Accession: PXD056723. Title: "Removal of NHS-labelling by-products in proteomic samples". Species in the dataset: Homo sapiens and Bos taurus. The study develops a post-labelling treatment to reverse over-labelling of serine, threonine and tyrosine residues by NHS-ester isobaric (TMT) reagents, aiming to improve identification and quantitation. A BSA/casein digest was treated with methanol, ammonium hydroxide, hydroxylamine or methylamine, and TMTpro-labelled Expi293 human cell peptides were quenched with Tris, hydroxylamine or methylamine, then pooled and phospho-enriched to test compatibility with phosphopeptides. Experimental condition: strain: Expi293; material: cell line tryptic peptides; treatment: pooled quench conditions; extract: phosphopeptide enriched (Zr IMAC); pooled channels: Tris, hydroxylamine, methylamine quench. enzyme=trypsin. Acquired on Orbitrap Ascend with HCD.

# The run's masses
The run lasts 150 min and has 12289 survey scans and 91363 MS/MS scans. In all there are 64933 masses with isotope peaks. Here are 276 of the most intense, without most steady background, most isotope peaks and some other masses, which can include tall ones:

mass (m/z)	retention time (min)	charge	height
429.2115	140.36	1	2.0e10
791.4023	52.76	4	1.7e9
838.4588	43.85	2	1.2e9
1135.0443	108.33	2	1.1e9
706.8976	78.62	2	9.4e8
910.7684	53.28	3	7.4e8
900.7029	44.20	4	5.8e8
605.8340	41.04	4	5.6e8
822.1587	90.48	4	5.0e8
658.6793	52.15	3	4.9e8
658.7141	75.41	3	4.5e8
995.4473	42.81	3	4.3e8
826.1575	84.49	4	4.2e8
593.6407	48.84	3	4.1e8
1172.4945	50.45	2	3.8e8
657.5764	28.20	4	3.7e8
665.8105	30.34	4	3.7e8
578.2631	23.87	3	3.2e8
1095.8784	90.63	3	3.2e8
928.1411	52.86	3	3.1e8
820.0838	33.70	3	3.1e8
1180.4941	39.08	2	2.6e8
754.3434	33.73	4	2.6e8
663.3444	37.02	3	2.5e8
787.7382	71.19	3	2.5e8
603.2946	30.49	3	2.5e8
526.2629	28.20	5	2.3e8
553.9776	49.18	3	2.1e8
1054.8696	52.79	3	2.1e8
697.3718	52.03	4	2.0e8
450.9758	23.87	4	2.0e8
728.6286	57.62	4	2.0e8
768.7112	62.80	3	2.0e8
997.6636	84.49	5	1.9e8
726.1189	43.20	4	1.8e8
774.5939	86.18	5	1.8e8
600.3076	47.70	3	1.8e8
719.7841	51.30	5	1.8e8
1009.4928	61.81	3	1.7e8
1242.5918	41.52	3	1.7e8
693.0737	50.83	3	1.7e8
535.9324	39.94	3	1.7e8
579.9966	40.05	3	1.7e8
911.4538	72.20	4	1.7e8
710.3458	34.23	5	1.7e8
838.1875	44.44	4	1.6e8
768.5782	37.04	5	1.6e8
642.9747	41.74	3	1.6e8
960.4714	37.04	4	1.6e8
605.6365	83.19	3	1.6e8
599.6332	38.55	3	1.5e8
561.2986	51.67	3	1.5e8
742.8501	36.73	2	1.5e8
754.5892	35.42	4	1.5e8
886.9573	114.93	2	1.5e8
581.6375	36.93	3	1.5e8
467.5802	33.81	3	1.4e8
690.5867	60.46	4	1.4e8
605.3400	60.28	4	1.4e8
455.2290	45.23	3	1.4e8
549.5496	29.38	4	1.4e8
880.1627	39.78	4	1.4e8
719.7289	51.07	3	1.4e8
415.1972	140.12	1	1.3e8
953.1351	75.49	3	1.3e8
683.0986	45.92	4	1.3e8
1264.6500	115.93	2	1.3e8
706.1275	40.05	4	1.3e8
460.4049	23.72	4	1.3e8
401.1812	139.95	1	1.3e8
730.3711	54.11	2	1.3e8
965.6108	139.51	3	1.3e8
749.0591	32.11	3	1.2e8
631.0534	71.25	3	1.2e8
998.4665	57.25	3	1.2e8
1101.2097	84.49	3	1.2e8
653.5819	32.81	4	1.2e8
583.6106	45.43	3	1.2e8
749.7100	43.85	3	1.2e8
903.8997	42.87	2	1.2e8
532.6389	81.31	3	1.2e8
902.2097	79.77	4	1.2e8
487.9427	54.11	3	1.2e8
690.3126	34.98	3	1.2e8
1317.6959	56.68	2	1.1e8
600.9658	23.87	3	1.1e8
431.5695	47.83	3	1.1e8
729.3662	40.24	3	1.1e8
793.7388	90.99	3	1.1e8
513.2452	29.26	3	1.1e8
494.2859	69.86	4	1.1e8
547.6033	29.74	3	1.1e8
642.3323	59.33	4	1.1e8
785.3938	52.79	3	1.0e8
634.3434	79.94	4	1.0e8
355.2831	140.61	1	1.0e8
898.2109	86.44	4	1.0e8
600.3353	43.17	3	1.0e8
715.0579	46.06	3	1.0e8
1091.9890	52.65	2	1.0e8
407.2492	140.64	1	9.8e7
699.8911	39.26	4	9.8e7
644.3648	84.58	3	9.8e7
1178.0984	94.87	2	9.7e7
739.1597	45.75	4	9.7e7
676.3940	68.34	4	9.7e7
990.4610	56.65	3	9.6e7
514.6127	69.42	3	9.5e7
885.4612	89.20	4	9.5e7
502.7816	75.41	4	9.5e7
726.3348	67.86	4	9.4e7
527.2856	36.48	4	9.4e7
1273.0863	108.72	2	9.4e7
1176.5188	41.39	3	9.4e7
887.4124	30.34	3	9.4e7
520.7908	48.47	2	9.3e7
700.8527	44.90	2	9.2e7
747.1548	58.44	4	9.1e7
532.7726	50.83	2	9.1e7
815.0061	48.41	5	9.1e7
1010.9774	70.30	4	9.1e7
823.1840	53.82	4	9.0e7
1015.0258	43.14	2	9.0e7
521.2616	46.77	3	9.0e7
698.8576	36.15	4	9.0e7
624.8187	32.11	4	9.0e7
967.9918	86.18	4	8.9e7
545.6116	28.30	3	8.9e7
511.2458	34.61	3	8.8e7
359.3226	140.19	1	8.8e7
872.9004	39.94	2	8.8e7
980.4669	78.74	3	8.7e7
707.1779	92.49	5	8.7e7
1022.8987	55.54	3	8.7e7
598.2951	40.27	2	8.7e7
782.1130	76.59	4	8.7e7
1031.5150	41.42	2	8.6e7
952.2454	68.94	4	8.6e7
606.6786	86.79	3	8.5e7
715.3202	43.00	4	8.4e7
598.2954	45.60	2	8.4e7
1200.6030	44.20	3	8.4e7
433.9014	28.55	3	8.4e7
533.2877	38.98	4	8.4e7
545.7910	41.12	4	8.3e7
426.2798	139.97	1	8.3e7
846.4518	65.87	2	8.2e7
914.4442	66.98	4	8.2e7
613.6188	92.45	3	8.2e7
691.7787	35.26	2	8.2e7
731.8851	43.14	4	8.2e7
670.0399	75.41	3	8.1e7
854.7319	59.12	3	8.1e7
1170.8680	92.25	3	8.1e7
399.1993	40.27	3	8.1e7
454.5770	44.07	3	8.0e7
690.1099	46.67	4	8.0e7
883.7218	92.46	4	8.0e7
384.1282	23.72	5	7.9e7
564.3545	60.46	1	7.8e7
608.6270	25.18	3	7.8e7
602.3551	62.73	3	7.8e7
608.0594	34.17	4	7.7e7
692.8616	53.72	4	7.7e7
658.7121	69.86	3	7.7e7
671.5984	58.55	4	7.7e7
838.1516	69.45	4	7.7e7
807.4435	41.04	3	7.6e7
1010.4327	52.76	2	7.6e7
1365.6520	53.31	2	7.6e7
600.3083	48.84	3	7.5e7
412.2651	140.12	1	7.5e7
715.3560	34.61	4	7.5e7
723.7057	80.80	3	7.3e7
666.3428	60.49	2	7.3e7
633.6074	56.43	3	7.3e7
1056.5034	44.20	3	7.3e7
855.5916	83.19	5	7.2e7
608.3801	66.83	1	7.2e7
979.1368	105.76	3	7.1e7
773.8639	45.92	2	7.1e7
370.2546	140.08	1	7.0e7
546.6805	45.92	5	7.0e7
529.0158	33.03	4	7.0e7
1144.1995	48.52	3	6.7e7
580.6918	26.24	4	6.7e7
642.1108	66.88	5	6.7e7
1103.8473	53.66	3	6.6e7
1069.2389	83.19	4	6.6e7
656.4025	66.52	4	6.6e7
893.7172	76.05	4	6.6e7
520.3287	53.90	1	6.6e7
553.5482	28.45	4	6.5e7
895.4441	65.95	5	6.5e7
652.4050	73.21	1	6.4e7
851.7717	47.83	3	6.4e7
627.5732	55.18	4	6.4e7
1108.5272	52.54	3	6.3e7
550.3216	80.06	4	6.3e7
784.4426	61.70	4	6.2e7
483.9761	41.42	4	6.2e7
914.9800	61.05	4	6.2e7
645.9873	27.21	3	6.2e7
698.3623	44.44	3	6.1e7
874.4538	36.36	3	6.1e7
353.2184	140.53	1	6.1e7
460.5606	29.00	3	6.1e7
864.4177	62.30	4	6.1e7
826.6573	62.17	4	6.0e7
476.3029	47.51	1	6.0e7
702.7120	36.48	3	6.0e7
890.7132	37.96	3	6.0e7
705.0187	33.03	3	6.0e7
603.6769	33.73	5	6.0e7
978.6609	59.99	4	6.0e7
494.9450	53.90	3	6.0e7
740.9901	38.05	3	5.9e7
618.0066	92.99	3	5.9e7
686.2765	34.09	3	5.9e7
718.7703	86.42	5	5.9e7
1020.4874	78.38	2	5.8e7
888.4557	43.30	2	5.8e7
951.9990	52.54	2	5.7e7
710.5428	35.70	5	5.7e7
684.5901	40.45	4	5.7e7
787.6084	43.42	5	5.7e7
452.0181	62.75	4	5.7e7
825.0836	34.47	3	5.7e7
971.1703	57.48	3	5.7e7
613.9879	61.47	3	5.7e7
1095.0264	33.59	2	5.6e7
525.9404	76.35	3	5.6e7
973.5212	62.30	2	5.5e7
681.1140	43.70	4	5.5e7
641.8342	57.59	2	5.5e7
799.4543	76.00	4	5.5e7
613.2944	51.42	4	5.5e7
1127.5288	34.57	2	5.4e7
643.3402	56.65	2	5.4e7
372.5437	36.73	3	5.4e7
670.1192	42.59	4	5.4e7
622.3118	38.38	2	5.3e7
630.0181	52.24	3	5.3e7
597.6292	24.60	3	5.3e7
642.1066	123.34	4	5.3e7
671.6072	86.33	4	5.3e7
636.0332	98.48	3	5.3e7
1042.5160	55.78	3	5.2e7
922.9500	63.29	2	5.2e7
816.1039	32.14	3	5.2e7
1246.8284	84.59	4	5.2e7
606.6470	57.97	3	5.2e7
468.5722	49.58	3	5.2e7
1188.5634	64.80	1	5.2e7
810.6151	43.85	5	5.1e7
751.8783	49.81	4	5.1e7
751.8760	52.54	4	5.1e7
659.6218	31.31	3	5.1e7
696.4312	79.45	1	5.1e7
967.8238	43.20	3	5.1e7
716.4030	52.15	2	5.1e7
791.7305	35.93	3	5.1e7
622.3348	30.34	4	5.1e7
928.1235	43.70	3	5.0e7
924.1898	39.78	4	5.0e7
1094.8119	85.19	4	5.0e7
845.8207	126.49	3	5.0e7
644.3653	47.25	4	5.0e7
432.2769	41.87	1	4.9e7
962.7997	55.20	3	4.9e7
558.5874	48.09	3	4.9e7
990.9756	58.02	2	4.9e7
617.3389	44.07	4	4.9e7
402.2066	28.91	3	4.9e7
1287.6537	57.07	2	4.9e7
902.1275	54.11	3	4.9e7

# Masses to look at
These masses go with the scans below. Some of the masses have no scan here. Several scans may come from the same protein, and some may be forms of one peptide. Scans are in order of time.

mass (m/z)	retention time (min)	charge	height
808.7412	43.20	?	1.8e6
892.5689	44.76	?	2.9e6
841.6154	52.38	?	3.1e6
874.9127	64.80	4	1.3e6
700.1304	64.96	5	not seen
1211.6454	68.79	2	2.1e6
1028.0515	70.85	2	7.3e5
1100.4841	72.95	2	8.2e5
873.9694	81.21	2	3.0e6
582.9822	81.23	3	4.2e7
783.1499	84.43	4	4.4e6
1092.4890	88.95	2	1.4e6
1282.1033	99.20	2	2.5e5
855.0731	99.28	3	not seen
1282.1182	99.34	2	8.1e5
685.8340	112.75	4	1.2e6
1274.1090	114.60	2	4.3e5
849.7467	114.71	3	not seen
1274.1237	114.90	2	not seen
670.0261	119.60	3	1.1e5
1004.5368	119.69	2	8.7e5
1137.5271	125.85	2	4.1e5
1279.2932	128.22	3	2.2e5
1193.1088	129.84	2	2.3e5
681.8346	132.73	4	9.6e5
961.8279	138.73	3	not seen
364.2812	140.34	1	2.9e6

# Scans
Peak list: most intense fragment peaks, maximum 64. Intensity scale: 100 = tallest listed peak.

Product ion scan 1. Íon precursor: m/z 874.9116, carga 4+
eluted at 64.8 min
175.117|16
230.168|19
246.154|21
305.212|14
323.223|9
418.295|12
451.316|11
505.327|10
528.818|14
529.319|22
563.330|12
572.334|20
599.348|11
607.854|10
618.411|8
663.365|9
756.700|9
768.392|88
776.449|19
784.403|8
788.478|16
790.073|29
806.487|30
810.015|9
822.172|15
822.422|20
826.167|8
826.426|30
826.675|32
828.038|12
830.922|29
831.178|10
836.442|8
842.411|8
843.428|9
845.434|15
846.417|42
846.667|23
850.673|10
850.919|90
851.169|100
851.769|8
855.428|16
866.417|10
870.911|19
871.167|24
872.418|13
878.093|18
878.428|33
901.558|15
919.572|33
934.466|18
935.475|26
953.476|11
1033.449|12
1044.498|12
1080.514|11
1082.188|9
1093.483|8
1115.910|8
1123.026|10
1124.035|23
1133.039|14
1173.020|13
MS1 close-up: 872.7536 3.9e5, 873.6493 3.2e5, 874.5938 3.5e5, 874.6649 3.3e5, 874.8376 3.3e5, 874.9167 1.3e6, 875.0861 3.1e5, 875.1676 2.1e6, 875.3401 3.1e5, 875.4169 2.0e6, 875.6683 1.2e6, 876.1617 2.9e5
Peptide call: (+304.21)-ISLTSLHSASSNTSLSGHRGS(+79.97)PS(+79.97)PPQAEAR, 15%; alternatively (+304.21)-ISLTSLHSAS(+79.97)SNTSLSGHRGSPS(+79.97)PPQAEAR, 15%; alternatively (+304.21)-ISLTSLHSASS(+79.97)NTSLSGHRGSPS(+79.97)PPQAEAR, 10%; alternatively (+304.21)-ISLTSLHSAS(+79.97)SNTSLSGHRGS(+79.97)PSPPQAEAR, 5%
Source protein: SH3KBP1-binding protein 1 (SHKBP1, Q8TBC3), if the peptide is right
What each peak is (best match): 175.12 -> y_1, 246.15 -> y_2, 768.39 -> y_7, 418.30 -> b_1, 505.33 -> b_2, 618.41 -> b_3, 806.49 -> b_5, 919.57 -> b_6, 528.82 -> b_7++, 572.33 -> b_8++, 607.85 -> b_9++, 934.47 -> y_9-H3PO4, 788.48 -> b_5-H2O, 901.56 -> b_6-H2O, 563.33 -> b_8-H2O++, 305.21 -> intact tag

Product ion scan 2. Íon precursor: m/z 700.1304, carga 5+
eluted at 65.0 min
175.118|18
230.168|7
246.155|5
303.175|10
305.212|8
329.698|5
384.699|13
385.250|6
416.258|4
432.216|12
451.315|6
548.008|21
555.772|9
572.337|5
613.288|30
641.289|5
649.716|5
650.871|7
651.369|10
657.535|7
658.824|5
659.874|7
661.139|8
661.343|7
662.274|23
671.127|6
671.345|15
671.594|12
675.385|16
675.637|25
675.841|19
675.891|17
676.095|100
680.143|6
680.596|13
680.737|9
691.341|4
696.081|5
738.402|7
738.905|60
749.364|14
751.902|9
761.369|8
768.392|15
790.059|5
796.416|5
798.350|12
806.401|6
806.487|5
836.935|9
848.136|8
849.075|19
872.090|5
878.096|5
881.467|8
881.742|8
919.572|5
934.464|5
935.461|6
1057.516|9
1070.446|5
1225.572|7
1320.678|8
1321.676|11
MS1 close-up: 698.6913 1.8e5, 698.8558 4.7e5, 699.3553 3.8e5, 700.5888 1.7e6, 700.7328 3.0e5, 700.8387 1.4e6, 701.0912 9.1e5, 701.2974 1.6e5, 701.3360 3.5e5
Peptide call: (+304.21)-ISLTSLHSASSNTSLSGHRGS(+79.97)PS(+79.97)PPQAEAR, 60%; alternatively (+304.21)-ISLTSLHSASSNTSLS(+79.97)GHRGSPS(+79.97)PPQAEAR, 15%
Source protein: SH3KBP1-binding protein 1 (SHKBP1, Q8TBC3), if the peptide is right
What each peak is (best match): 175.12 -> y_1, 246.16 -> y_2, 671.35 -> y_6, 768.39 -> y_7, 384.70 -> y_7++, 806.49 -> b_5, 919.57 -> b_6, 572.34 -> b_8++, 651.37 -> b_10++, 751.90 -> b_12++, 934.46 -> y_9-H3PO4, 798.35 -> y_15-H3PO4++, 836.94 -> b_14-H2O++, 305.21 -> intact tag, 935.46 -> y_9-H3PO4 iso1

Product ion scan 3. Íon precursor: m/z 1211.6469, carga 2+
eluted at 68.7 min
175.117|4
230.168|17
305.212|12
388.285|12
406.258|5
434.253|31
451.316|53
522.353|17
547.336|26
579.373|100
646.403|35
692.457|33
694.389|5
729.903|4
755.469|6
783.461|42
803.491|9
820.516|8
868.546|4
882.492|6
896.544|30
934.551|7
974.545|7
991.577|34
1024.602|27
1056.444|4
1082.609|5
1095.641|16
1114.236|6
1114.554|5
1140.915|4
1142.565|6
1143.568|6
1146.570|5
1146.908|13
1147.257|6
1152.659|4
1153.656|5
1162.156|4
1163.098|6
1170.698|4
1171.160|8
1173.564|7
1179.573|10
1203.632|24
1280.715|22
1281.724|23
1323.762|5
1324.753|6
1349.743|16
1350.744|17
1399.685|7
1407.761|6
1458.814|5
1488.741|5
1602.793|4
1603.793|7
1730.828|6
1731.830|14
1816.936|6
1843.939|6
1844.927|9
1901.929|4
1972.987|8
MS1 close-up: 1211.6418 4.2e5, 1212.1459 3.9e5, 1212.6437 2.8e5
Peptide call: (+304.21)-EIVHIQAGQC(+47.98)GNQIGAK(+304.21), 45%; alternatively (+304.21)-EIVHLQAGQC(+47.98)GNQIGAK(+304.21), 45%
Source protein: Tubulin beta chain (TUBB, P07437) (or a close relative)
What each peak is (best match): 451.32 -> y_1, 522.35 -> y_2, 579.37 -> y_3, 692.46 -> y_4, 820.52 -> y_5, 934.55 -> y_6, 991.58 -> y_7, 1142.57 -> y_8, 434.25 -> b_1, 547.34 -> b_2, 646.40 -> b_3, 783.46 -> b_4, 896.54 -> b_5, 1024.60 -> b_6, 1095.64 -> b_7, 1152.66 -> b_8, 1280.72 -> b_9, 1488.74 -> b_11, 1730.83 -> b_13, 803.49 -> y_5-NH3, 974.55 -> y_7-NH3, 406.26 -> a_1, 755.47 -> a_4, 868.55 -> a_5, 305.21 -> intact tag, 1143.57 -> y_8 iso1, 1153.66 -> b_8 iso1, 1281.72 -> b_9 iso1

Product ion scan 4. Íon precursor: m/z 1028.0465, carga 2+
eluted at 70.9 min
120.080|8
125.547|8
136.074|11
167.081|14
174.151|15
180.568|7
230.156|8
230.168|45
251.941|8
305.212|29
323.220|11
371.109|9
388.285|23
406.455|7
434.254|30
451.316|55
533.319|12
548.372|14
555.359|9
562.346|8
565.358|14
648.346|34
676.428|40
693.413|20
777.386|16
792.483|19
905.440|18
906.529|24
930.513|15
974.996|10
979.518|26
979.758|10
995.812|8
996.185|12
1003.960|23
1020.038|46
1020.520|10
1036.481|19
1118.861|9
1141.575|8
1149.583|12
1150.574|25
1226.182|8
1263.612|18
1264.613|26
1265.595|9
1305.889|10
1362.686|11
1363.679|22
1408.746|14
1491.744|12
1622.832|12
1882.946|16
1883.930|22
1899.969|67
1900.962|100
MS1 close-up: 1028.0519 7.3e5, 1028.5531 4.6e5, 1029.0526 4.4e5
Peptide call: (+304.21)-EVDEQMLNVQNK(+304.21), 99%
Source protein: Tubulin beta chain (TUBB, P07437) (or a close relative)
What each peak is: 451.32 -> y_1, 565.36 -> y_2, 693.41 -> y_3, 792.48 -> y_4, 906.53 -> y_5, 434.25 -> b_1, 533.32 -> b_2, 648.35 -> b_3, 777.39 -> b_4, 905.44 -> b_5, 1036.48 -> b_6, 1149.58 -> b_7, 1263.61 -> b_8, 1362.69 -> b_9, 305.21 -> intact tag, 1264.61 -> b_8 iso1

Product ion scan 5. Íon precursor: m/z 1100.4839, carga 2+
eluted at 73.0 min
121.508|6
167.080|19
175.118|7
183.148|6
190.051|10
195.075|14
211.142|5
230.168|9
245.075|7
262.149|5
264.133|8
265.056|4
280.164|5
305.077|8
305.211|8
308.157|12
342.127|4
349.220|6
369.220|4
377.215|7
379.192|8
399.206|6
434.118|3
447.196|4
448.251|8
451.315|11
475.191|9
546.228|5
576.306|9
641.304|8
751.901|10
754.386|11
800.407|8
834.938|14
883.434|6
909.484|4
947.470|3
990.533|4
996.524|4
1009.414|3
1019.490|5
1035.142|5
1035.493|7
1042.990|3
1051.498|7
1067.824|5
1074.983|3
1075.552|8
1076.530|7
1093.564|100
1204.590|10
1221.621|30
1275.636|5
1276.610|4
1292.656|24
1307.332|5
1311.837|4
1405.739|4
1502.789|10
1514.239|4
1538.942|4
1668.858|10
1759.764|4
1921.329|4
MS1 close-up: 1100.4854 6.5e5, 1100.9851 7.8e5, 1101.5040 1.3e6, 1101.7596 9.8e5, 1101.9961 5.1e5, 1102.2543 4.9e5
Peptide call: (+42.01)-M(+15.99)DEPS(+79.97)PLAQPLELNQHSR, 99%
Source protein: Acetyl-CoA carboxylase 1 (ACACA, Q13085)
What each peak is: 175.12 -> y_1, 262.15 -> y_2, 399.21 -> y_3, 641.30 -> y_5, 754.39 -> y_6, 883.43 -> y_7, 1093.56 -> y_9, 1221.62 -> y_10, 1292.66 -> y_11, 1405.74 -> y_12, 1502.79 -> y_13, 751.90 -> y_13++, 190.05 -> b_1, 305.08 -> b_2, 434.12 -> b_3, 1075.55 -> y_9-H2O, 1076.53 -> y_9-NH3, 1204.59 -> y_10-NH3, 1275.64 -> y_11-NH3, 1668.86 -> y_15-H3PO4, 834.94 -> y_15-H3PO4++, 1009.41 -> b_9-H3PO4, 1051.50 -> precursor-H3PO4++, 183.15 -> internal PL-CO, 211.14 -> internal PL, 245.08 -> internal DE, 265.06 -> internal PS(+79.97), 342.13 -> internal DEP, 475.19 -> internal PS(+79.97)PL, 546.23 -> internal PS(+79.97)PLA

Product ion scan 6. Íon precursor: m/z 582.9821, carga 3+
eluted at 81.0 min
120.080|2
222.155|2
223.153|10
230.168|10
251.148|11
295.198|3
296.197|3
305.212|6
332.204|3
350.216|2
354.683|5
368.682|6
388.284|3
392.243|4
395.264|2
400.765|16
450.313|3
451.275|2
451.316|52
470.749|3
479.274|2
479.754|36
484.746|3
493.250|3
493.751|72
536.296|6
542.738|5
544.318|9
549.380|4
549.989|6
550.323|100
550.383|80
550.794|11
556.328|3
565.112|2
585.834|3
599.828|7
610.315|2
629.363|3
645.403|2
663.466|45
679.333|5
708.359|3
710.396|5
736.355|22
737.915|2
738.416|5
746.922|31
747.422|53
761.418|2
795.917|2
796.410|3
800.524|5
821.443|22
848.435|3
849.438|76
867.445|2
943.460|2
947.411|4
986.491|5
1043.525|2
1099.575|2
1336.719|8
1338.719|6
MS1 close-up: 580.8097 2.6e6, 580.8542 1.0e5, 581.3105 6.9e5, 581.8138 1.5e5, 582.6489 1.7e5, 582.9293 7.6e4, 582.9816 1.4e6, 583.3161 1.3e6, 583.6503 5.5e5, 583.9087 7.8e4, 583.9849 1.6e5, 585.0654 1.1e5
Peptide call: (+304.21)-SSMS(+79.97)GLHLVK(+304.21), 99%
Source protein: Acetyl-CoA carboxylase 1 (ACACA, Q13085)
What each peak is: 451.32 -> y_1, 550.38 -> y_2, 663.47 -> y_3, 800.52 -> y_4, 400.77 -> y_4++, 392.24 -> b_1, 479.27 -> b_2, 610.32 -> b_3, 947.41 -> b_6, 542.74 -> b_7++, 629.36 -> y_9-H3PO4++, 679.33 -> b_4-H3PO4, 736.36 -> b_5-H3PO4, 849.44 -> b_6-H3PO4, 986.49 -> b_7-H3PO4, 493.75 -> b_7-H3PO4++, 1099.58 -> b_8-H3PO4, 599.83 -> b_9-H3PO4++, 451.28 -> a_2, 550.32 -> precursor-H3PO4+++, 223.15 -> internal LH-CO, 251.15 -> internal LH, 350.22 -> internal HLV, 305.21 -> intact tag

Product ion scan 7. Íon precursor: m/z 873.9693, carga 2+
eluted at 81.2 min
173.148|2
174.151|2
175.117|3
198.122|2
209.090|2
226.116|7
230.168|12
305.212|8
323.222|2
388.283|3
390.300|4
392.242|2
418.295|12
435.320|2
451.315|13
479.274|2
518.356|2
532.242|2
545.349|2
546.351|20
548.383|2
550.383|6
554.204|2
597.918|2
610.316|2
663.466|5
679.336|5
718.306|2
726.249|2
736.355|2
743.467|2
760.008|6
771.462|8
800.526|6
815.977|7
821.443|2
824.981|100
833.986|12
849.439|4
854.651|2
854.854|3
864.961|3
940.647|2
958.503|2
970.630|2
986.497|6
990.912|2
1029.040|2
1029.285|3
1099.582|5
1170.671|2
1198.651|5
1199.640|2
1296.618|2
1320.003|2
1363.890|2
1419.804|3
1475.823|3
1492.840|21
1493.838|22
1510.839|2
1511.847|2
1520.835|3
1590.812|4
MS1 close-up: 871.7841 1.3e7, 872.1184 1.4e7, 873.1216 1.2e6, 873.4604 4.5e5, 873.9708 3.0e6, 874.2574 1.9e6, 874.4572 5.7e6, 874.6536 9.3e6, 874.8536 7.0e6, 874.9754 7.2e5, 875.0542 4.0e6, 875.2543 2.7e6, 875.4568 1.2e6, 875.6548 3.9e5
The same neutral mass as scan 6, at another charge and at about the same time. The peaks in common include that scan's b_1, b_2, b_3, y_1, y_2, y_3 and y_4.
Peptide call: (+304.21)-SSMS(+79.97)GLHLVK(+304.21), 99%
Source protein: Acetyl-CoA carboxylase 1 (ACACA, Q13085)
What each peak is: 451.32 -> y_1, 550.38 -> y_2, 663.47 -> y_3, 800.53 -> y_4, 970.63 -> y_6, 392.24 -> b_1, 479.27 -> b_2, 610.32 -> b_3, 1296.62 -> b_9, 679.34 -> b_4-H3PO4, 736.36 -> b_5-H3PO4, 849.44 -> b_6-H3PO4, 986.50 -> b_7-H3PO4, 1099.58 -> b_8-H3PO4, 1198.65 -> b_9-H3PO4, 824.98 -> precursor-H3PO4++, 864.96 -> precursor-H2O++, 305.21 -> intact tag

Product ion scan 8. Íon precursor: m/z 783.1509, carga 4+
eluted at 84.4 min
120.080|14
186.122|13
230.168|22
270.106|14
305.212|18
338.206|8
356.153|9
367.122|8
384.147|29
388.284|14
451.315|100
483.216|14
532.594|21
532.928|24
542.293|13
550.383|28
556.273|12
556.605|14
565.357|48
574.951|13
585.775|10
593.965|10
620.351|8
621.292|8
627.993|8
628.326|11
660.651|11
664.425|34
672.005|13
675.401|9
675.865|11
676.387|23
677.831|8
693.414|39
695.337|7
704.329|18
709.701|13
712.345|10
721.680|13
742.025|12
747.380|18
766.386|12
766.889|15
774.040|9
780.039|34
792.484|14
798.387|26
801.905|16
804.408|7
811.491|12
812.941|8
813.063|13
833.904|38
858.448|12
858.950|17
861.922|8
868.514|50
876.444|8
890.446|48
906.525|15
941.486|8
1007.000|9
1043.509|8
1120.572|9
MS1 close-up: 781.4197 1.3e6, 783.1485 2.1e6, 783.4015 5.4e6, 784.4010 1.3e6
Relative to scan 4, the neutral mass is about 1074.50 Da heavier. Shared peaks include scan 4's y_1, y_2, y_3, y_4 and y_5.
Peptide call: (+304.21)-GRMS(+79.97)MK(+304.21)EVDEQMLNVQNK(+304.21), 99%
Source protein: Tubulin beta chain (TUBB, P07437) (or a close relative)
What each peak is: 451.32 -> y_1, 565.36 -> y_2, 693.41 -> y_3, 792.48 -> y_4, 906.53 -> y_5, 804.41 -> b_8++, 861.92 -> b_9++, 574.95 -> b_9+++, 660.65 -> b_11+++, 704.33 -> b_12+++, 742.03 -> b_13+++, 780.04 -> b_14+++, 813.06 -> b_15+++, 675.40 -> y_3-H2O, 676.39 -> y_3-NH3, 812.94 -> b_9-H3PO4++, 941.49 -> b_11-H3PO4++, 1007.00 -> b_12-H3PO4++, 1120.57 -> b_14-H3PO4++, 305.21 -> intact tag

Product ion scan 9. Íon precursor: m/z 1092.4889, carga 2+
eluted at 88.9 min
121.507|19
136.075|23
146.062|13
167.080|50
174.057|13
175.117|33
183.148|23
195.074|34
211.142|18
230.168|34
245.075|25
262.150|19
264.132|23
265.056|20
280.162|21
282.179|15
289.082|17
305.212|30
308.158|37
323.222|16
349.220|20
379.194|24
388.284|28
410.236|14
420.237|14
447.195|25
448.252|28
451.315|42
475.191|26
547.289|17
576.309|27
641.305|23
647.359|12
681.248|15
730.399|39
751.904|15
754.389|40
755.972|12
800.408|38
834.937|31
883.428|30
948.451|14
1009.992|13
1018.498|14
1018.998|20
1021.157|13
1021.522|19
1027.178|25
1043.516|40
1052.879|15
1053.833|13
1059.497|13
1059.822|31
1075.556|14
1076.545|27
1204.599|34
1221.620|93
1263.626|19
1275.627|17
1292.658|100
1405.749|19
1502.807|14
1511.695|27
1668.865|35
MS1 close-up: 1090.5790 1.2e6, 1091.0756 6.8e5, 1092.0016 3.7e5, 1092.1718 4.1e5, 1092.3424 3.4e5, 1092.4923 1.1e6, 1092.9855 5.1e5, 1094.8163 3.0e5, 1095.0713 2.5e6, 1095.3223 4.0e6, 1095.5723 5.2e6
Relative to scan 5, the neutral mass is about 15.99 Da lighter. The peaks in common include scan 5's y_5, y_6, y_7, y_10, y_11, y_12, y_13 and y_13++. Shifted by that mass: scan 5's b_1 to 174.06, b_2 to 289.08.
Peptide call: (+42.01)-MDEPS(+79.97)PLAQPLELNQHSR, 99%
Source protein: Acetyl-CoA carboxylase 1 (ACACA, Q13085)
What each peak is: 175.12 -> y_1, 262.15 -> y_2, 641.31 -> y_5, 754.39 -> y_6, 883.43 -> y_7, 547.29 -> y_9++, 1221.62 -> y_10, 1292.66 -> y_11, 1405.75 -> y_12, 1502.81 -> y_13, 751.90 -> y_13++, 948.45 -> y_16++, 174.06 -> b_1, 289.08 -> b_2, 1075.56 -> y_9-H2O, 1076.55 -> y_9-NH3, 1204.60 -> y_10-NH3, 1275.63 -> y_11-NH3, 1668.87 -> y_15-H3PO4, 834.94 -> y_15-H3PO4++, 681.25 -> b_6-H3PO4, 146.06 -> a_1, 183.15 -> internal PL-CO, 211.14 -> internal PL, 245.08 -> internal DE, 265.06 -> internal PS(+79.97), 282.18 -> internal PLA, 410.24 -> internal PLAQ, 475.19 -> internal PS(+79.97)PL

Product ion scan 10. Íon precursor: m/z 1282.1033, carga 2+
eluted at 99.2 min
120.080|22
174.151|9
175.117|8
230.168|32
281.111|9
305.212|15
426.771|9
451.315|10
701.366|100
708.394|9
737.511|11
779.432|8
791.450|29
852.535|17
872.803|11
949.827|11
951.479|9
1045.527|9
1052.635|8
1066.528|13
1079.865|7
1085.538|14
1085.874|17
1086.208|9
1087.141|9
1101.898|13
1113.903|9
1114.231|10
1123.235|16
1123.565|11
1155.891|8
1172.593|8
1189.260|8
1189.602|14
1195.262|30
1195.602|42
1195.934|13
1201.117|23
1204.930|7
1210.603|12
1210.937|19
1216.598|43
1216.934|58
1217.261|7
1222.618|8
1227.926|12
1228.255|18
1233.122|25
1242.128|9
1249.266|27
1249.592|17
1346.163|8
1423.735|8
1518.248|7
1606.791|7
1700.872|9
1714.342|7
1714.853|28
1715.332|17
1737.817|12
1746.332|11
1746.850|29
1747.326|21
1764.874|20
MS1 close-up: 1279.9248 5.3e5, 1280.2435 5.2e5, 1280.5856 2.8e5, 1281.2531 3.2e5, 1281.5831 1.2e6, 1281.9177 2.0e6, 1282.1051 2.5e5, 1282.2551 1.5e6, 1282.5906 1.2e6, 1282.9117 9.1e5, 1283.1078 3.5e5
Peptide call: (+304.21)-FGQAAT(+79.97)M(+15.99)EGIGAIGGTPPAFNR, 30%; alternatively (+304.21)-FGQAATM(+15.99)EGIGAIGGT(+79.97)PPAFNR, 25%
Source protein: Non-POU domain-containing octamer-binding protein (NONO, Q15233), if the peptide is right
What each peak is (best match): 175.12 -> y_1, 701.37 -> y_6, 708.39 -> b_4, 779.43 -> b_5, 1606.79 -> b_14-H3PO4, 1764.87 -> b_16-H3PO4, 1233.12 -> precursor-H3PO4++, 120.08 -> immonium F, 305.21 -> intact tag

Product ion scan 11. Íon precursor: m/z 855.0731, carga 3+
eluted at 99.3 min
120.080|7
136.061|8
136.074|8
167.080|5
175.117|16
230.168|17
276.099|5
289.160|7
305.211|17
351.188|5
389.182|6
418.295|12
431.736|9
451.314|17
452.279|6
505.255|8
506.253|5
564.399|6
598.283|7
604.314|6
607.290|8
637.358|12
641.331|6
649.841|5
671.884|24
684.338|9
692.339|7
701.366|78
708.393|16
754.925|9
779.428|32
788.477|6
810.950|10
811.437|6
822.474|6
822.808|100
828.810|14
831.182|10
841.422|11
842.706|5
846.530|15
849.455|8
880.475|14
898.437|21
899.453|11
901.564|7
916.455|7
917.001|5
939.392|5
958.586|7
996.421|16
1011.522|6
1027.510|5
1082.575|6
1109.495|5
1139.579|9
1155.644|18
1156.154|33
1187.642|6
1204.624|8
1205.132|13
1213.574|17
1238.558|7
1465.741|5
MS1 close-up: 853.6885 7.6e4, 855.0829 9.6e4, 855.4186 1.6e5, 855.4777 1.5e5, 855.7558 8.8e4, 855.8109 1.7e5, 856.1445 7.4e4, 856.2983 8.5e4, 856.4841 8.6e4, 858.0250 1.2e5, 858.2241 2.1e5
Peptide call: (+304.21)-FGQAATM(+15.99)EGIGAIGGT(+79.97)PPAFNR, 99%
Source protein: Non-POU domain-containing octamer-binding protein (NONO, Q15233)
What each peak is: 175.12 -> y_1, 289.16 -> y_2, 604.31 -> y_5, 701.37 -> y_6, 351.19 -> y_6++, 939.39 -> y_8, 996.42 -> y_9, 1109.50 -> y_10, 452.28 -> b_1, 637.36 -> b_3, 708.39 -> b_4, 779.43 -> b_5, 880.48 -> b_6, 1027.51 -> b_7, 1213.57 -> b_9, 684.34 -> y_6-NH3, 841.42 -> y_8-H3PO4, 898.44 -> y_9-H3PO4, 1011.52 -> y_10-H3PO4, 1139.58 -> y_12-H3PO4, 120.08 -> immonium F, 305.21 -> intact tag

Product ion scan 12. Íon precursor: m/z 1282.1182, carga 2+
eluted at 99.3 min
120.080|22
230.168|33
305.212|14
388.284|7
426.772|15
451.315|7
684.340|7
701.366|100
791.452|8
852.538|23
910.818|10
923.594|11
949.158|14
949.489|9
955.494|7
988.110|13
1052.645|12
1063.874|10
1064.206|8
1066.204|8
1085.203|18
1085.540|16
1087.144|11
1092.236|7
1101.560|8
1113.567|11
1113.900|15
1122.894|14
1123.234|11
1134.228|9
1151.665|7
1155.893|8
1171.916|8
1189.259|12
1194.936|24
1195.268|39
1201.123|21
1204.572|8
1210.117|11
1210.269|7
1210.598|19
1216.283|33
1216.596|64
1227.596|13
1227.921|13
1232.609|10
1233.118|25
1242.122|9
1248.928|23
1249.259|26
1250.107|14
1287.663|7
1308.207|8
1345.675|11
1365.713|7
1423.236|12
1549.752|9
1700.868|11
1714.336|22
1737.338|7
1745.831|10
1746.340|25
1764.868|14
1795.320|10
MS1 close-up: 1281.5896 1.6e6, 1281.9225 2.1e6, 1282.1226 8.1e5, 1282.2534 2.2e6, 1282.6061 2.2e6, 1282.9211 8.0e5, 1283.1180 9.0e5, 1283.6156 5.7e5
Peptide call: (+304.21)-FGQAAT(+79.97)M(+15.99)EGIGAIGGTPPAFNR, 35%; alternatively (+304.21)-FGQAATM(+15.99)EGIGAIGGT(+79.97)PPAFNR, 20%
Source protein: Non-POU domain-containing octamer-binding protein (NONO, Q15233), if the peptide is right
What each peak is (best match): 701.37 -> y_6, 684.34 -> y_6-NH3, 1764.87 -> b_16-H3PO4, 1233.12 -> precursor-H3PO4++, 120.08 -> immonium F, 305.21 -> intact tag

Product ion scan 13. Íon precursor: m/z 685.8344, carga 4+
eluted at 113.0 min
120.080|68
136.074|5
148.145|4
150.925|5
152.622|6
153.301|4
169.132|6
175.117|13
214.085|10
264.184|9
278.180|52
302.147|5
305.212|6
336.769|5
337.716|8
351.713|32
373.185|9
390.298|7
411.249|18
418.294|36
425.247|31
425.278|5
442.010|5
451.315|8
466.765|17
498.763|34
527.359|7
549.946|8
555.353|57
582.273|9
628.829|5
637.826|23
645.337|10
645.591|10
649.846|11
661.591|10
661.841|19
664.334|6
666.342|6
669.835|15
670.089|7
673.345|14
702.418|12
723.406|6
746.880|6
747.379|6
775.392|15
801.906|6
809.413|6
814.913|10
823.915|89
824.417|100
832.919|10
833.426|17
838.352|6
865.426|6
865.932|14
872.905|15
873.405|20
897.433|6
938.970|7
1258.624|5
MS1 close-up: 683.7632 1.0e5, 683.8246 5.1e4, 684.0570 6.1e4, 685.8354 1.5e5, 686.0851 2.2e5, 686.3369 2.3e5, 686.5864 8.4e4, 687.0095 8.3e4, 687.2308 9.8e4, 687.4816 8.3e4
Peptide call: (+304.21)-LHFFM(+15.99)PGFAPLTSRGS(+79.97)QQYR, 45%; alternatively (+304.21)-LHFFM(+15.99)PGFAPLTS(+79.97)RGSQQYR, 35%; alternatively (+304.21)-LHFFM(+15.99)PGFAPLT(+79.97)SRGSQQYR, 15%
Source protein: Tubulin beta chain (TUBB, P07437) (or a close relative)
What each peak is (best match): 175.12 -> y_1, 872.91 -> y_15++, 582.27 -> y_15+++, 418.29 -> b_1, 555.35 -> b_2, 278.18 -> b_2++, 702.42 -> b_3, 351.71 -> b_3++, 425.25 -> b_4++, 498.76 -> b_5++, 637.83 -> y_11-H3PO4++, 673.35 -> y_12-H3PO4++, 746.88 -> y_13-H3PO4++, 775.39 -> y_14-H3PO4++, 823.92 -> y_15-H3PO4++, 897.43 -> y_16-H3PO4++, 390.30 -> a_1, 527.36 -> a_2, 669.84 -> precursor-CH4SO++++, 302.15 -> internal PGF, 373.19 -> internal PGFA, 120.08 -> immonium F, 136.07 -> immonium Y, 305.21 -> intact tag, 670.09 -> precursor-CH4SO++++ iso1, 747.38 -> y_13-H3PO4++ iso1, 824.42 -> y_15-H3PO4++ iso1, 873.41 -> y_15++ iso1

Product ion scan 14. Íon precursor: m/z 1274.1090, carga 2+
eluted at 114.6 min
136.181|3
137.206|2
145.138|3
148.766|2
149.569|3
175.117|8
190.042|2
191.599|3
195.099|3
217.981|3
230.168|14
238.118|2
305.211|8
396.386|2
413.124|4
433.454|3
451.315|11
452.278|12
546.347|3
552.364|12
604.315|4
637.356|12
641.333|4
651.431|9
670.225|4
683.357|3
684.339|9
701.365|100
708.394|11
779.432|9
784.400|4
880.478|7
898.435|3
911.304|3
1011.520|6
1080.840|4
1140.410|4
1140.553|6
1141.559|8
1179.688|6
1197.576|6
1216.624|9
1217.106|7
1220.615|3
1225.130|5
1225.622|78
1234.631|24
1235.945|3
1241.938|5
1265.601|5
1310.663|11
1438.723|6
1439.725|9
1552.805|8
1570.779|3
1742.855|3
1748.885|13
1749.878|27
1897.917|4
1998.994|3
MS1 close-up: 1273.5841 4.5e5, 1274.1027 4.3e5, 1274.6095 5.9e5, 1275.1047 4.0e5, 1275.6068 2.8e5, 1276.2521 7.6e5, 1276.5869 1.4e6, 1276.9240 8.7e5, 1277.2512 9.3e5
Relative to scan 11, the neutral mass is about 15.99 Da lighter. The peaks in common include scan 11's b_1, b_3, b_4, b_5, b_6, y_1, y_5 and y_6. Moved by the same mass: scan 11's b_7 to 1011.52, b_9 to 1197.58.
Peptide call: (+304.21)-FGQAATMEGIGAIGGT(+79.97)PPAFNR, 99%
Source protein: Non-POU domain-containing octamer-binding protein (NONO, Q15233)
What each peak is: 175.12 -> y_1, 604.32 -> y_5, 701.37 -> y_6, 452.28 -> b_1, 637.36 -> b_3, 708.39 -> b_4, 779.43 -> b_5, 880.48 -> b_6, 1011.52 -> b_7, 1140.55 -> b_8, 1197.58 -> b_9, 1310.66 -> b_10, 1438.72 -> b_12, 684.34 -> y_6-NH3, 784.40 -> y_7-H3PO4, 898.44 -> y_9-H3PO4, 1748.89 -> b_16-H3PO4, 1225.13 -> precursor-H3PO4++, 1265.60 -> precursor-NH3++, 305.21 -> intact tag, 1141.56 -> b_8 iso1, 1439.73 -> b_12 iso1, 1749.88 -> b_16-H3PO4 iso1

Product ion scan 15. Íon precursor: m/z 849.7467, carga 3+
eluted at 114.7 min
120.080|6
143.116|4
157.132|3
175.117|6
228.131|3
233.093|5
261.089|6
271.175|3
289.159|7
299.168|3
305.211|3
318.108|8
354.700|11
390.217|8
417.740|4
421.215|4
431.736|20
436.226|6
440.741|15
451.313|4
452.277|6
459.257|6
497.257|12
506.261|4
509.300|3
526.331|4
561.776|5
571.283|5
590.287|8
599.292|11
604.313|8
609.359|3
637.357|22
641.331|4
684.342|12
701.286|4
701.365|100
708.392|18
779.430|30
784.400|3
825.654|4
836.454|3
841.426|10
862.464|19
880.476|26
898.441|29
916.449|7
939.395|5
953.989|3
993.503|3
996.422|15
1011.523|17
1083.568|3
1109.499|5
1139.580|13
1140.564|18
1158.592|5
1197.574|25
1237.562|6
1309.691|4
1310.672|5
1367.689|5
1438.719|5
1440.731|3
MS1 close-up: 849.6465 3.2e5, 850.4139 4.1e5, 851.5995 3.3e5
The same neutral mass as scan 14, at another charge and at about the same time. Shared peaks include that scan's b_7, b_8, b_9, b_10, b_12, y_1, y_5 and y_6.
Peptide call: (+304.21)-FGQAATMEGIGAIGGT(+79.97)PPAFNR, 99%
Source protein: Non-POU domain-containing octamer-binding protein (NONO, Q15233)
What each peak is: 175.12 -> y_1, 289.16 -> y_2, 436.23 -> y_3, 604.31 -> y_5, 701.37 -> y_6, 939.40 -> y_8, 996.42 -> y_9, 1109.50 -> y_10, 1237.56 -> y_12, 452.28 -> b_1, 509.30 -> b_2, 637.36 -> b_3, 708.39 -> b_4, 779.43 -> b_5, 880.48 -> b_6, 1011.52 -> b_7, 1140.56 -> b_8, 1197.57 -> b_9, 1310.67 -> b_10, 1367.69 -> b_11, 1438.72 -> b_12, 684.34 -> y_6-NH3, 784.40 -> y_7-H3PO4, 841.43 -> y_8-H3PO4, 421.22 -> y_8-H3PO4++, 898.44 -> y_9-H3PO4, 506.26 -> y_10-H3PO4++, 1139.58 -> y_12-H3PO4, 1309.69 -> y_14-H3PO4, 862.46 -> b_6-H2O, 993.50 -> b_7-H2O, 609.36 -> a_3, 228.13 -> internal GIG, 233.09 -> internal TM, 261.09 -> internal ME, 299.17 -> internal GIGA, 318.11 -> internal MEG, 120.08 -> immonium F, 305.21 -> intact tag

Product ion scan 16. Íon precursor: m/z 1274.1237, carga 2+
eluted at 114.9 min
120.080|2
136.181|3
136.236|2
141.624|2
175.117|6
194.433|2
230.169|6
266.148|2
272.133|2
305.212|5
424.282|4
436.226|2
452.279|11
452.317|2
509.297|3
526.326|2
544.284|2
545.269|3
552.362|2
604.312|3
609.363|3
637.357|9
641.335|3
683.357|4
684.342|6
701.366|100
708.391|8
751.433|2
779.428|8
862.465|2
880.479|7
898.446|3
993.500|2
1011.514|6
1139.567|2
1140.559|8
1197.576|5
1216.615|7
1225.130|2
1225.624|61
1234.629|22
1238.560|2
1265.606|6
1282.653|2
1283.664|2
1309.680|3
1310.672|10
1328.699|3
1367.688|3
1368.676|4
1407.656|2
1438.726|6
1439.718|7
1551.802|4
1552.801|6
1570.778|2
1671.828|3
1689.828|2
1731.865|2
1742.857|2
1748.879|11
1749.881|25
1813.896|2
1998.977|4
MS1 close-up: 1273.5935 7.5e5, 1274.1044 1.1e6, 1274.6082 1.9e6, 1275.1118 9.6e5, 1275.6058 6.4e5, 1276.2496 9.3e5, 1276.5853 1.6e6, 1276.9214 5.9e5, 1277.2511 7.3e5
Same neutral mass as scan 15, at another charge and at about the same time. Recurring here: scan 15's b_9, b_10, b_11, b_12, y_1, y_3, y_5 and y_6.
Peptide call: (+304.21)-FGQAATMEGIGAIGGT(+79.97)PPAFNR, 99%
Source protein: Non-POU domain-containing octamer-binding protein (NONO, Q15233)
What each peak is: 175.12 -> y_1, 436.23 -> y_3, 604.31 -> y_5, 701.37 -> y_6, 1407.66 -> y_14, 452.28 -> b_1, 509.30 -> b_2, 637.36 -> b_3, 708.39 -> b_4, 779.43 -> b_5, 880.48 -> b_6, 1011.51 -> b_7, 1140.56 -> b_8, 1197.58 -> b_9, 1310.67 -> b_10, 1367.69 -> b_11, 1438.73 -> b_12, 1551.80 -> b_13, 272.13 -> y_2-NH3, 684.34 -> y_6-NH3, 898.45 -> y_9-H3PO4, 1309.68 -> y_14-H3PO4, 862.47 -> b_6-H2O, 993.50 -> b_7-H2O, 1748.88 -> b_16-H3PO4, 424.28 -> a_1, 609.36 -> a_3, 751.43 -> a_5, 1225.13 -> precursor-H3PO4++, 1265.61 -> precursor-NH3++, 266.15 -> internal PPA, 120.08 -> immonium F, 305.21 -> intact tag, 1439.72 -> b_12 iso1, 1552.80 -> b_13 iso1

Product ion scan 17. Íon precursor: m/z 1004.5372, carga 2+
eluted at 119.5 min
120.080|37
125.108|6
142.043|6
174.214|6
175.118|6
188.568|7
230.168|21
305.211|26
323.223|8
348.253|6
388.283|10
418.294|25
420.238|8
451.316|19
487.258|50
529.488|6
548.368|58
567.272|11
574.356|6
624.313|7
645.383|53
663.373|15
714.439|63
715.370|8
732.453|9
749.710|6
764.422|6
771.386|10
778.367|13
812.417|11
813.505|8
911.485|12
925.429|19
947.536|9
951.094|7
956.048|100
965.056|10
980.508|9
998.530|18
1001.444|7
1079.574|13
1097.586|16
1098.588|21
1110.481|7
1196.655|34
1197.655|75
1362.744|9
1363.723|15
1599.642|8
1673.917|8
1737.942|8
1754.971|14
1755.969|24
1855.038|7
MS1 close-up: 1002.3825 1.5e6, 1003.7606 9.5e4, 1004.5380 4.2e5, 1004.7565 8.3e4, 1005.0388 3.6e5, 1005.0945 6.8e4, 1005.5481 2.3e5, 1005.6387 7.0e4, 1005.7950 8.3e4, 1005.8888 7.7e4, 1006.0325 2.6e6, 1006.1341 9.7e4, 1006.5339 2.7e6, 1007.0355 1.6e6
Peptide call: (+304.21)-IMNTFSVVPS(+79.97)PK(+304.21), 99%
Source protein: Tubulin beta chain (TUBB, P07437) (or a close relative)
What each peak is: 451.32 -> y_1, 548.37 -> y_2, 715.37 -> y_3, 812.42 -> y_4, 418.29 -> b_1, 663.37 -> b_3, 764.42 -> b_4, 911.49 -> b_5, 998.53 -> b_6, 1097.59 -> b_7, 1196.66 -> b_8, 714.44 -> y_4-H3PO4, 813.51 -> y_5-H3PO4, 980.51 -> b_6-H2O, 1079.57 -> b_7-H2O, 120.08 -> immonium F, 305.21 -> intact tag, 1098.59 -> b_7 iso1

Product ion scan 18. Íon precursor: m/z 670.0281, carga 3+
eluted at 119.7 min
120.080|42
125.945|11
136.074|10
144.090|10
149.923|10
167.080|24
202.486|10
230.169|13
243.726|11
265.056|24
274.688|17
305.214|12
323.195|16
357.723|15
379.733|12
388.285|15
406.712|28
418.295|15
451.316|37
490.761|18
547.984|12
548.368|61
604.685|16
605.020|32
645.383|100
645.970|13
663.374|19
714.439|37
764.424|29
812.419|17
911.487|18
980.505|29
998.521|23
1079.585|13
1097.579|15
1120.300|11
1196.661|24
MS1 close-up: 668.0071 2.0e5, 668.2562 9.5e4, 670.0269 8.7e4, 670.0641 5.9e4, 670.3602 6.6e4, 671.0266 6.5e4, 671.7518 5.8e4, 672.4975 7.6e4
The same neutral mass as scan 17, in a different charge state and at about the same time. Recurring here: scan 17's b_4, b_5, b_6, b_7, b_8, y_1, y_2 and y_4.
Peptide call: (+304.21)-IMNTFSVVPS(+79.97)PK(+304.21), 99%
Source protein: Tubulin beta chain (TUBB, P07437) (or a close relative)
What each peak is: 451.32 -> y_1, 548.37 -> y_2, 274.69 -> y_2++, 812.42 -> y_4, 406.71 -> y_4++, 418.30 -> b_1, 663.37 -> b_3, 764.42 -> b_4, 911.49 -> b_5, 998.52 -> b_6, 1097.58 -> b_7, 1196.66 -> b_8, 714.44 -> y_4-H3PO4, 357.72 -> y_4-H3PO4++, 980.51 -> b_6-H2O, 1079.59 -> b_7-H2O, 265.06 -> internal PS(+79.97), 120.08 -> immonium F, 305.21 -> intact tag

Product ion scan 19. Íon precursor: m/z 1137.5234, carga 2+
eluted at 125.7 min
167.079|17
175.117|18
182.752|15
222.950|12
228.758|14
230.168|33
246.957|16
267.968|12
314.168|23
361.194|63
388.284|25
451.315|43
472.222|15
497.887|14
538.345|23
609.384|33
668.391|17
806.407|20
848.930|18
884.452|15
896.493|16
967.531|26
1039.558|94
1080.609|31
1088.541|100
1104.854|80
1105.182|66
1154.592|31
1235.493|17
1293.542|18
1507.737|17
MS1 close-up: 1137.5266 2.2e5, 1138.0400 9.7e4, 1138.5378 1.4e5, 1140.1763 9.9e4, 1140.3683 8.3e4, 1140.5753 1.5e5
Peptide call: (+42.01)-SAIQNLHS(+79.97)FDPFADASK(+304.21), 99%
Source protein: Eukaryotic translation initiation factor 1 (EIF1, P41567)
What each peak is: 451.32 -> y_1, 538.35 -> y_2, 609.38 -> y_3, 1039.56 -> y_7, 1154.59 -> y_8, 314.17 -> b_3, 806.41 -> b_7, 1235.49 -> b_10, 1507.74 -> y_11-H3PO4, 1088.54 -> precursor-H3PO4++

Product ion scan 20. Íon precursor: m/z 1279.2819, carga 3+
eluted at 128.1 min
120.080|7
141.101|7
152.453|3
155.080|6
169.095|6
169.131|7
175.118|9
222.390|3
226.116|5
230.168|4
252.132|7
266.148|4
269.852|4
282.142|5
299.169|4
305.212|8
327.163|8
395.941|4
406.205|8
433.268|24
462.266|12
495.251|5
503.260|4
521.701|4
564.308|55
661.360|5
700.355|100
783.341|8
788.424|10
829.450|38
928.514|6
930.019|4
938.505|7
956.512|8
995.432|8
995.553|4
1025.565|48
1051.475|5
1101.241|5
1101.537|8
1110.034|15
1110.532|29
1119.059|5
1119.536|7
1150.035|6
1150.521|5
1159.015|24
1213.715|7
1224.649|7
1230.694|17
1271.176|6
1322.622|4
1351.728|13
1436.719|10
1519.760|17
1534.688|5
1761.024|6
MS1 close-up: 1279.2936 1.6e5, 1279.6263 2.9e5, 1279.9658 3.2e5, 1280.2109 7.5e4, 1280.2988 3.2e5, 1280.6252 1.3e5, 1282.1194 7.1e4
Peptide call: (+304.21)-GAMPPAPVPAGTPAPPGPATMMPDGTLGLT(+79.97)PPTTER, 85%
Source protein: Non-POU domain-containing octamer-binding protein (NONO, Q15233)
What each peak is: 175.12 -> y_1, 700.36 -> y_6, 1051.48 -> y_9, 1322.62 -> y_12, 1534.69 -> y_14, 1159.02 -> y_22++, 433.27 -> b_2, 564.31 -> b_3, 661.36 -> b_4, 829.45 -> b_6, 1025.57 -> b_8, 1351.73 -> b_12, 1224.65 -> y_12-H3PO4, 1436.72 -> y_14-H3PO4, 1110.03 -> y_22-H3PO4++, 1150.52 -> y_22-NH3++, 141.10 -> internal PA-CO, 155.08 -> internal PG, 169.10 -> internal PA, 226.12 -> internal PAG, 252.13 -> internal PPG, 266.15 -> internal PPA, 327.16 -> internal PAGT, 462.27 -> internal PPAPV, 495.25 -> internal PAGTPA, 305.21 -> intact tag, 1110.53 -> y_22-H3PO4++ iso1

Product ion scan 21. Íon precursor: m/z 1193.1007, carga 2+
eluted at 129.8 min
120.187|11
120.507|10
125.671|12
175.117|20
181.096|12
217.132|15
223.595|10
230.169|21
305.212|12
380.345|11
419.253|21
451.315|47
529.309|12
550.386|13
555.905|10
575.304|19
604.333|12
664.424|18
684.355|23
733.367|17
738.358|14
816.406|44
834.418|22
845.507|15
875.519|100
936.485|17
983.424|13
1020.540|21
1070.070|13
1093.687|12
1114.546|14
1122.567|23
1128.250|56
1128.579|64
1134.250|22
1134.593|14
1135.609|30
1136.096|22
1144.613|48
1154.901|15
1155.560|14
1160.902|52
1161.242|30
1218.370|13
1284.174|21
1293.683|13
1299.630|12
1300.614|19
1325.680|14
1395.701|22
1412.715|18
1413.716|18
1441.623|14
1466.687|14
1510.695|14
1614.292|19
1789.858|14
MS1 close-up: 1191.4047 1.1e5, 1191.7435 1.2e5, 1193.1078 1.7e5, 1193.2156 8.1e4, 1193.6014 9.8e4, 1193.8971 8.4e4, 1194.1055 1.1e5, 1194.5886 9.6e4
Peptide call: (+304.21)-NSS(+79.97)YFVEWIPNNVK(+304.21), 75%; alternatively (+304.21)-NS(+79.97)SYFVEWIPNNVK(+304.21), 25%
Source protein: Tubulin beta chain (TUBB, P07437) (or a close relative)
What each peak is (best match): 451.32 -> y_1, 550.39 -> y_2, 664.42 -> y_3, 875.52 -> y_5, 419.25 -> b_1, 983.42 -> b_5, 1510.70 -> b_9, 575.30 -> b_3-H3PO4, 738.36 -> b_4-H3PO4, 1299.63 -> b_8-H3PO4, 1412.72 -> b_9-H3PO4, 305.21 -> intact tag, 1413.72 -> b_9-H3PO4 iso1

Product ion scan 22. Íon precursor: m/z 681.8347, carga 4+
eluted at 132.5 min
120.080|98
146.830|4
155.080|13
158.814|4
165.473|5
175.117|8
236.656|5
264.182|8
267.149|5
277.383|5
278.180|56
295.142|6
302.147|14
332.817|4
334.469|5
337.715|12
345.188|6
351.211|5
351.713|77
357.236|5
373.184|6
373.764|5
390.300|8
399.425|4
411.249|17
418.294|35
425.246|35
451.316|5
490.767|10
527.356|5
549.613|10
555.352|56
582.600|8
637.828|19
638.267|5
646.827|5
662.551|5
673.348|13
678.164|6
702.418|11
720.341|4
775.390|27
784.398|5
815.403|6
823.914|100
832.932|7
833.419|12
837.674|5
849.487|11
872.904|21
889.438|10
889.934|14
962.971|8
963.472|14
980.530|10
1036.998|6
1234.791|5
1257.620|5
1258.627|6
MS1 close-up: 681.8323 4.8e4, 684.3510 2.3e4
Peptide call: (+304.21)-LHFFMPGFAPLTSRGS(+79.97)QQYR, 70%; alternatively (+304.21)-LHFFMPGFAPLTS(+79.97)RGSQQYR, 25%
Source protein: Tubulin beta chain (TUBB, P07437) (or a close relative)
What each peak is (best match): 175.12 -> y_1, 872.90 -> y_15++, 418.29 -> b_1, 555.35 -> b_2, 278.18 -> b_2++, 702.42 -> b_3, 351.71 -> b_3++, 849.49 -> b_4, 425.25 -> b_4++, 980.53 -> b_5, 490.77 -> b_5++, 720.34 -> y_6-H3PO4, 963.47 -> y_8-H3PO4, 637.83 -> y_11-H3PO4++, 673.35 -> y_12-H3PO4++, 775.39 -> y_14-H3PO4++, 823.91 -> y_15-H3PO4++, 889.44 -> y_16-H3PO4++, 962.97 -> y_17-H3PO4++, 390.30 -> a_1, 527.36 -> a_2, 155.08 -> internal PG, 267.15 -> internal FF-CO, 295.14 -> internal FF, 302.15 -> internal PGF, 373.18 -> internal PGFA, 120.08 -> immonium F, 889.93 -> y_16-H3PO4++ iso1

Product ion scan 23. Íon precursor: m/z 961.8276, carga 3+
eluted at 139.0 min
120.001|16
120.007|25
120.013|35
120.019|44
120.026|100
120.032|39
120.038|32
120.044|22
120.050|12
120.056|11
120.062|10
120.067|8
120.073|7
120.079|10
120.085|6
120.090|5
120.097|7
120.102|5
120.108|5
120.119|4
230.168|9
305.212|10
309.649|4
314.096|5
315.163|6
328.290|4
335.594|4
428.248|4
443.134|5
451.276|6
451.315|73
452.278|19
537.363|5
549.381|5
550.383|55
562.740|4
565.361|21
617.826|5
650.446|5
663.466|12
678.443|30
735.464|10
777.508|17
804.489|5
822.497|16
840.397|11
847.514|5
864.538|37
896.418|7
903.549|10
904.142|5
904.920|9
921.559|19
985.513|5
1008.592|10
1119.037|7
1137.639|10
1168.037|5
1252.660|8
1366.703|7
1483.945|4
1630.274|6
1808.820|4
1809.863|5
Peptide call: (+304.21)-FIIGSVSEDNS(+79.97)EDEISNLVK(+304.21), 90%
Source protein: Acetyl-CoA carboxylase 1 (ACACA, Q13085)
What each peak is: 451.32 -> y_1, 550.38 -> y_2, 663.47 -> y_3, 777.51 -> y_4, 864.54 -> y_5, 452.28 -> b_1, 565.36 -> b_2, 678.44 -> b_3, 735.46 -> b_4, 822.50 -> b_5, 921.56 -> b_6, 1008.59 -> b_7, 1137.64 -> b_8, 1252.66 -> b_9, 1366.70 -> b_10, 847.51 -> y_5-NH3, 804.49 -> b_5-H2O, 903.55 -> b_6-H2O, 1808.82 -> b_14-H3PO4, 537.36 -> a_2, 650.45 -> a_3, 315.16 -> internal ISN, 428.25 -> internal ISNL, 120.08 -> immonium F, 305.21 -> intact tag

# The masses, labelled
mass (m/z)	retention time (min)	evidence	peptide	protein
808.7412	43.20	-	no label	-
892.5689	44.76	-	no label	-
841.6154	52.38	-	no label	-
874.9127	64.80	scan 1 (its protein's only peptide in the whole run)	(+304.21)-ISLTSLHSASSNTSLSGHRGS(+79.97)PS(+79.97)PPQAEAR (only a guess)	SHKBP1, if the peptide is right (rests on one peptide)
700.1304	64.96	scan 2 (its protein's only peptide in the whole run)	(+304.21)-ISLTSLHSASSNTSLSGHRGS(+79.97)PS(+79.97)PPQAEAR (uncertain)	SHKBP1, if the peptide is right (rests on one peptide)
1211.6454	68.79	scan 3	(+304.21)-EIVHIQAGQC(+47.98)GNQIGAK(+304.21) (I or L uncertain)	TUBB (or a close relative)
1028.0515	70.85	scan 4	(+304.21)-EVDEQMLNVQNK(+304.21)	TUBB (or a close relative)
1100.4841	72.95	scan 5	(+42.01)-M(+15.99)DEPS(+79.97)PLAQPLELNQHSR	ACACA
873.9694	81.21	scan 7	(+304.21)-SSMS(+79.97)GLHLVK(+304.21)	ACACA
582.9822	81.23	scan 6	(+304.21)-SSMS(+79.97)GLHLVK(+304.21)	ACACA
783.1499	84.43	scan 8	(+304.21)-GRMS(+79.97)MK(+304.21)EVDEQMLNVQNK(+304.21)	TUBB (or a close relative)
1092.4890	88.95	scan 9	(+42.01)-MDEPS(+79.97)PLAQPLELNQHSR	ACACA
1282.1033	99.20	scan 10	(+304.21)-FGQAAT(+79.97)M(+15.99)EGIGAIGGTPPAFNR (only a guess)	NONO, if the peptide is right
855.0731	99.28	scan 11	(+304.21)-FGQAATM(+15.99)EGIGAIGGT(+79.97)PPAFNR	NONO
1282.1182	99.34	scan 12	(+304.21)-FGQAAT(+79.97)M(+15.99)EGIGAIGGTPPAFNR (only a guess)	NONO, if the peptide is right
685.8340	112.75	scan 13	(+304.21)-LHFFM(+15.99)PGFAPLTSRGS(+79.97)QQYR (site uncertain)	TUBB (or a close relative)
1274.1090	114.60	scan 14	(+304.21)-FGQAATMEGIGAIGGT(+79.97)PPAFNR	NONO
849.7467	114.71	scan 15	(+304.21)-FGQAATMEGIGAIGGT(+79.97)PPAFNR	NONO
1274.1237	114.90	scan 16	(+304.21)-FGQAATMEGIGAIGGT(+79.97)PPAFNR	NONO
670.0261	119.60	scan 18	(+304.21)-IMNTFSVVPS(+79.97)PK(+304.21)	TUBB (or a close relative)
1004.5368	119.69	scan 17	(+304.21)-IMNTFSVVPS(+79.97)PK(+304.21)	TUBB (or a close relative)
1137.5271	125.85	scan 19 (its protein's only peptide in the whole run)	(+42.01)-SAIQNLHS(+79.97)FDPFADASK(+304.21)	EIF1 (rests on one peptide)
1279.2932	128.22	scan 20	(+304.21)-GAMPPAPVPAGTPAPPGPATMMPDGTLGLT(+79.97)PPTTER	NONO
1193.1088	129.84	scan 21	(+304.21)-NSS(+79.97)YFVEWIPNNVK(+304.21) (site uncertain)	TUBB (or a close relative)
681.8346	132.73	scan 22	(+304.21)-LHFFMPGFAPLTSRGS(+79.97)QQYR (site uncertain)	TUBB (or a close relative)
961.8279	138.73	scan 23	(+304.21)-FIIGSVSEDNS(+79.97)EDEISNLVK(+304.21)	ACACA
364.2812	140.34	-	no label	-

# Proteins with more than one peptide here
- Scans 3, 4, 8, 13, 17, 18, 21 and 22: 6 peptides of Tubulin beta chain (TUBB, P07437). These scans cover residues 3-19, 163-174, 263-282 and 319-350 of its 444 residues. Each could also come from a close relative.
- Scans 5, 6, 7, 9 and 23: 3 peptides of Acetyl-CoA carboxylase 1 (ACACA, Q13085). These scans cover residues 1-38 and 77-86 of its 2346 residues.
- Scans 11, 14, 15, 16 and 20: 2 peptides of Non-POU domain-containing octamer-binding protein (NONO, Q15233). These scans cover residues 399-456 of its 471 residues. Scans 10 and 12 may belong here too.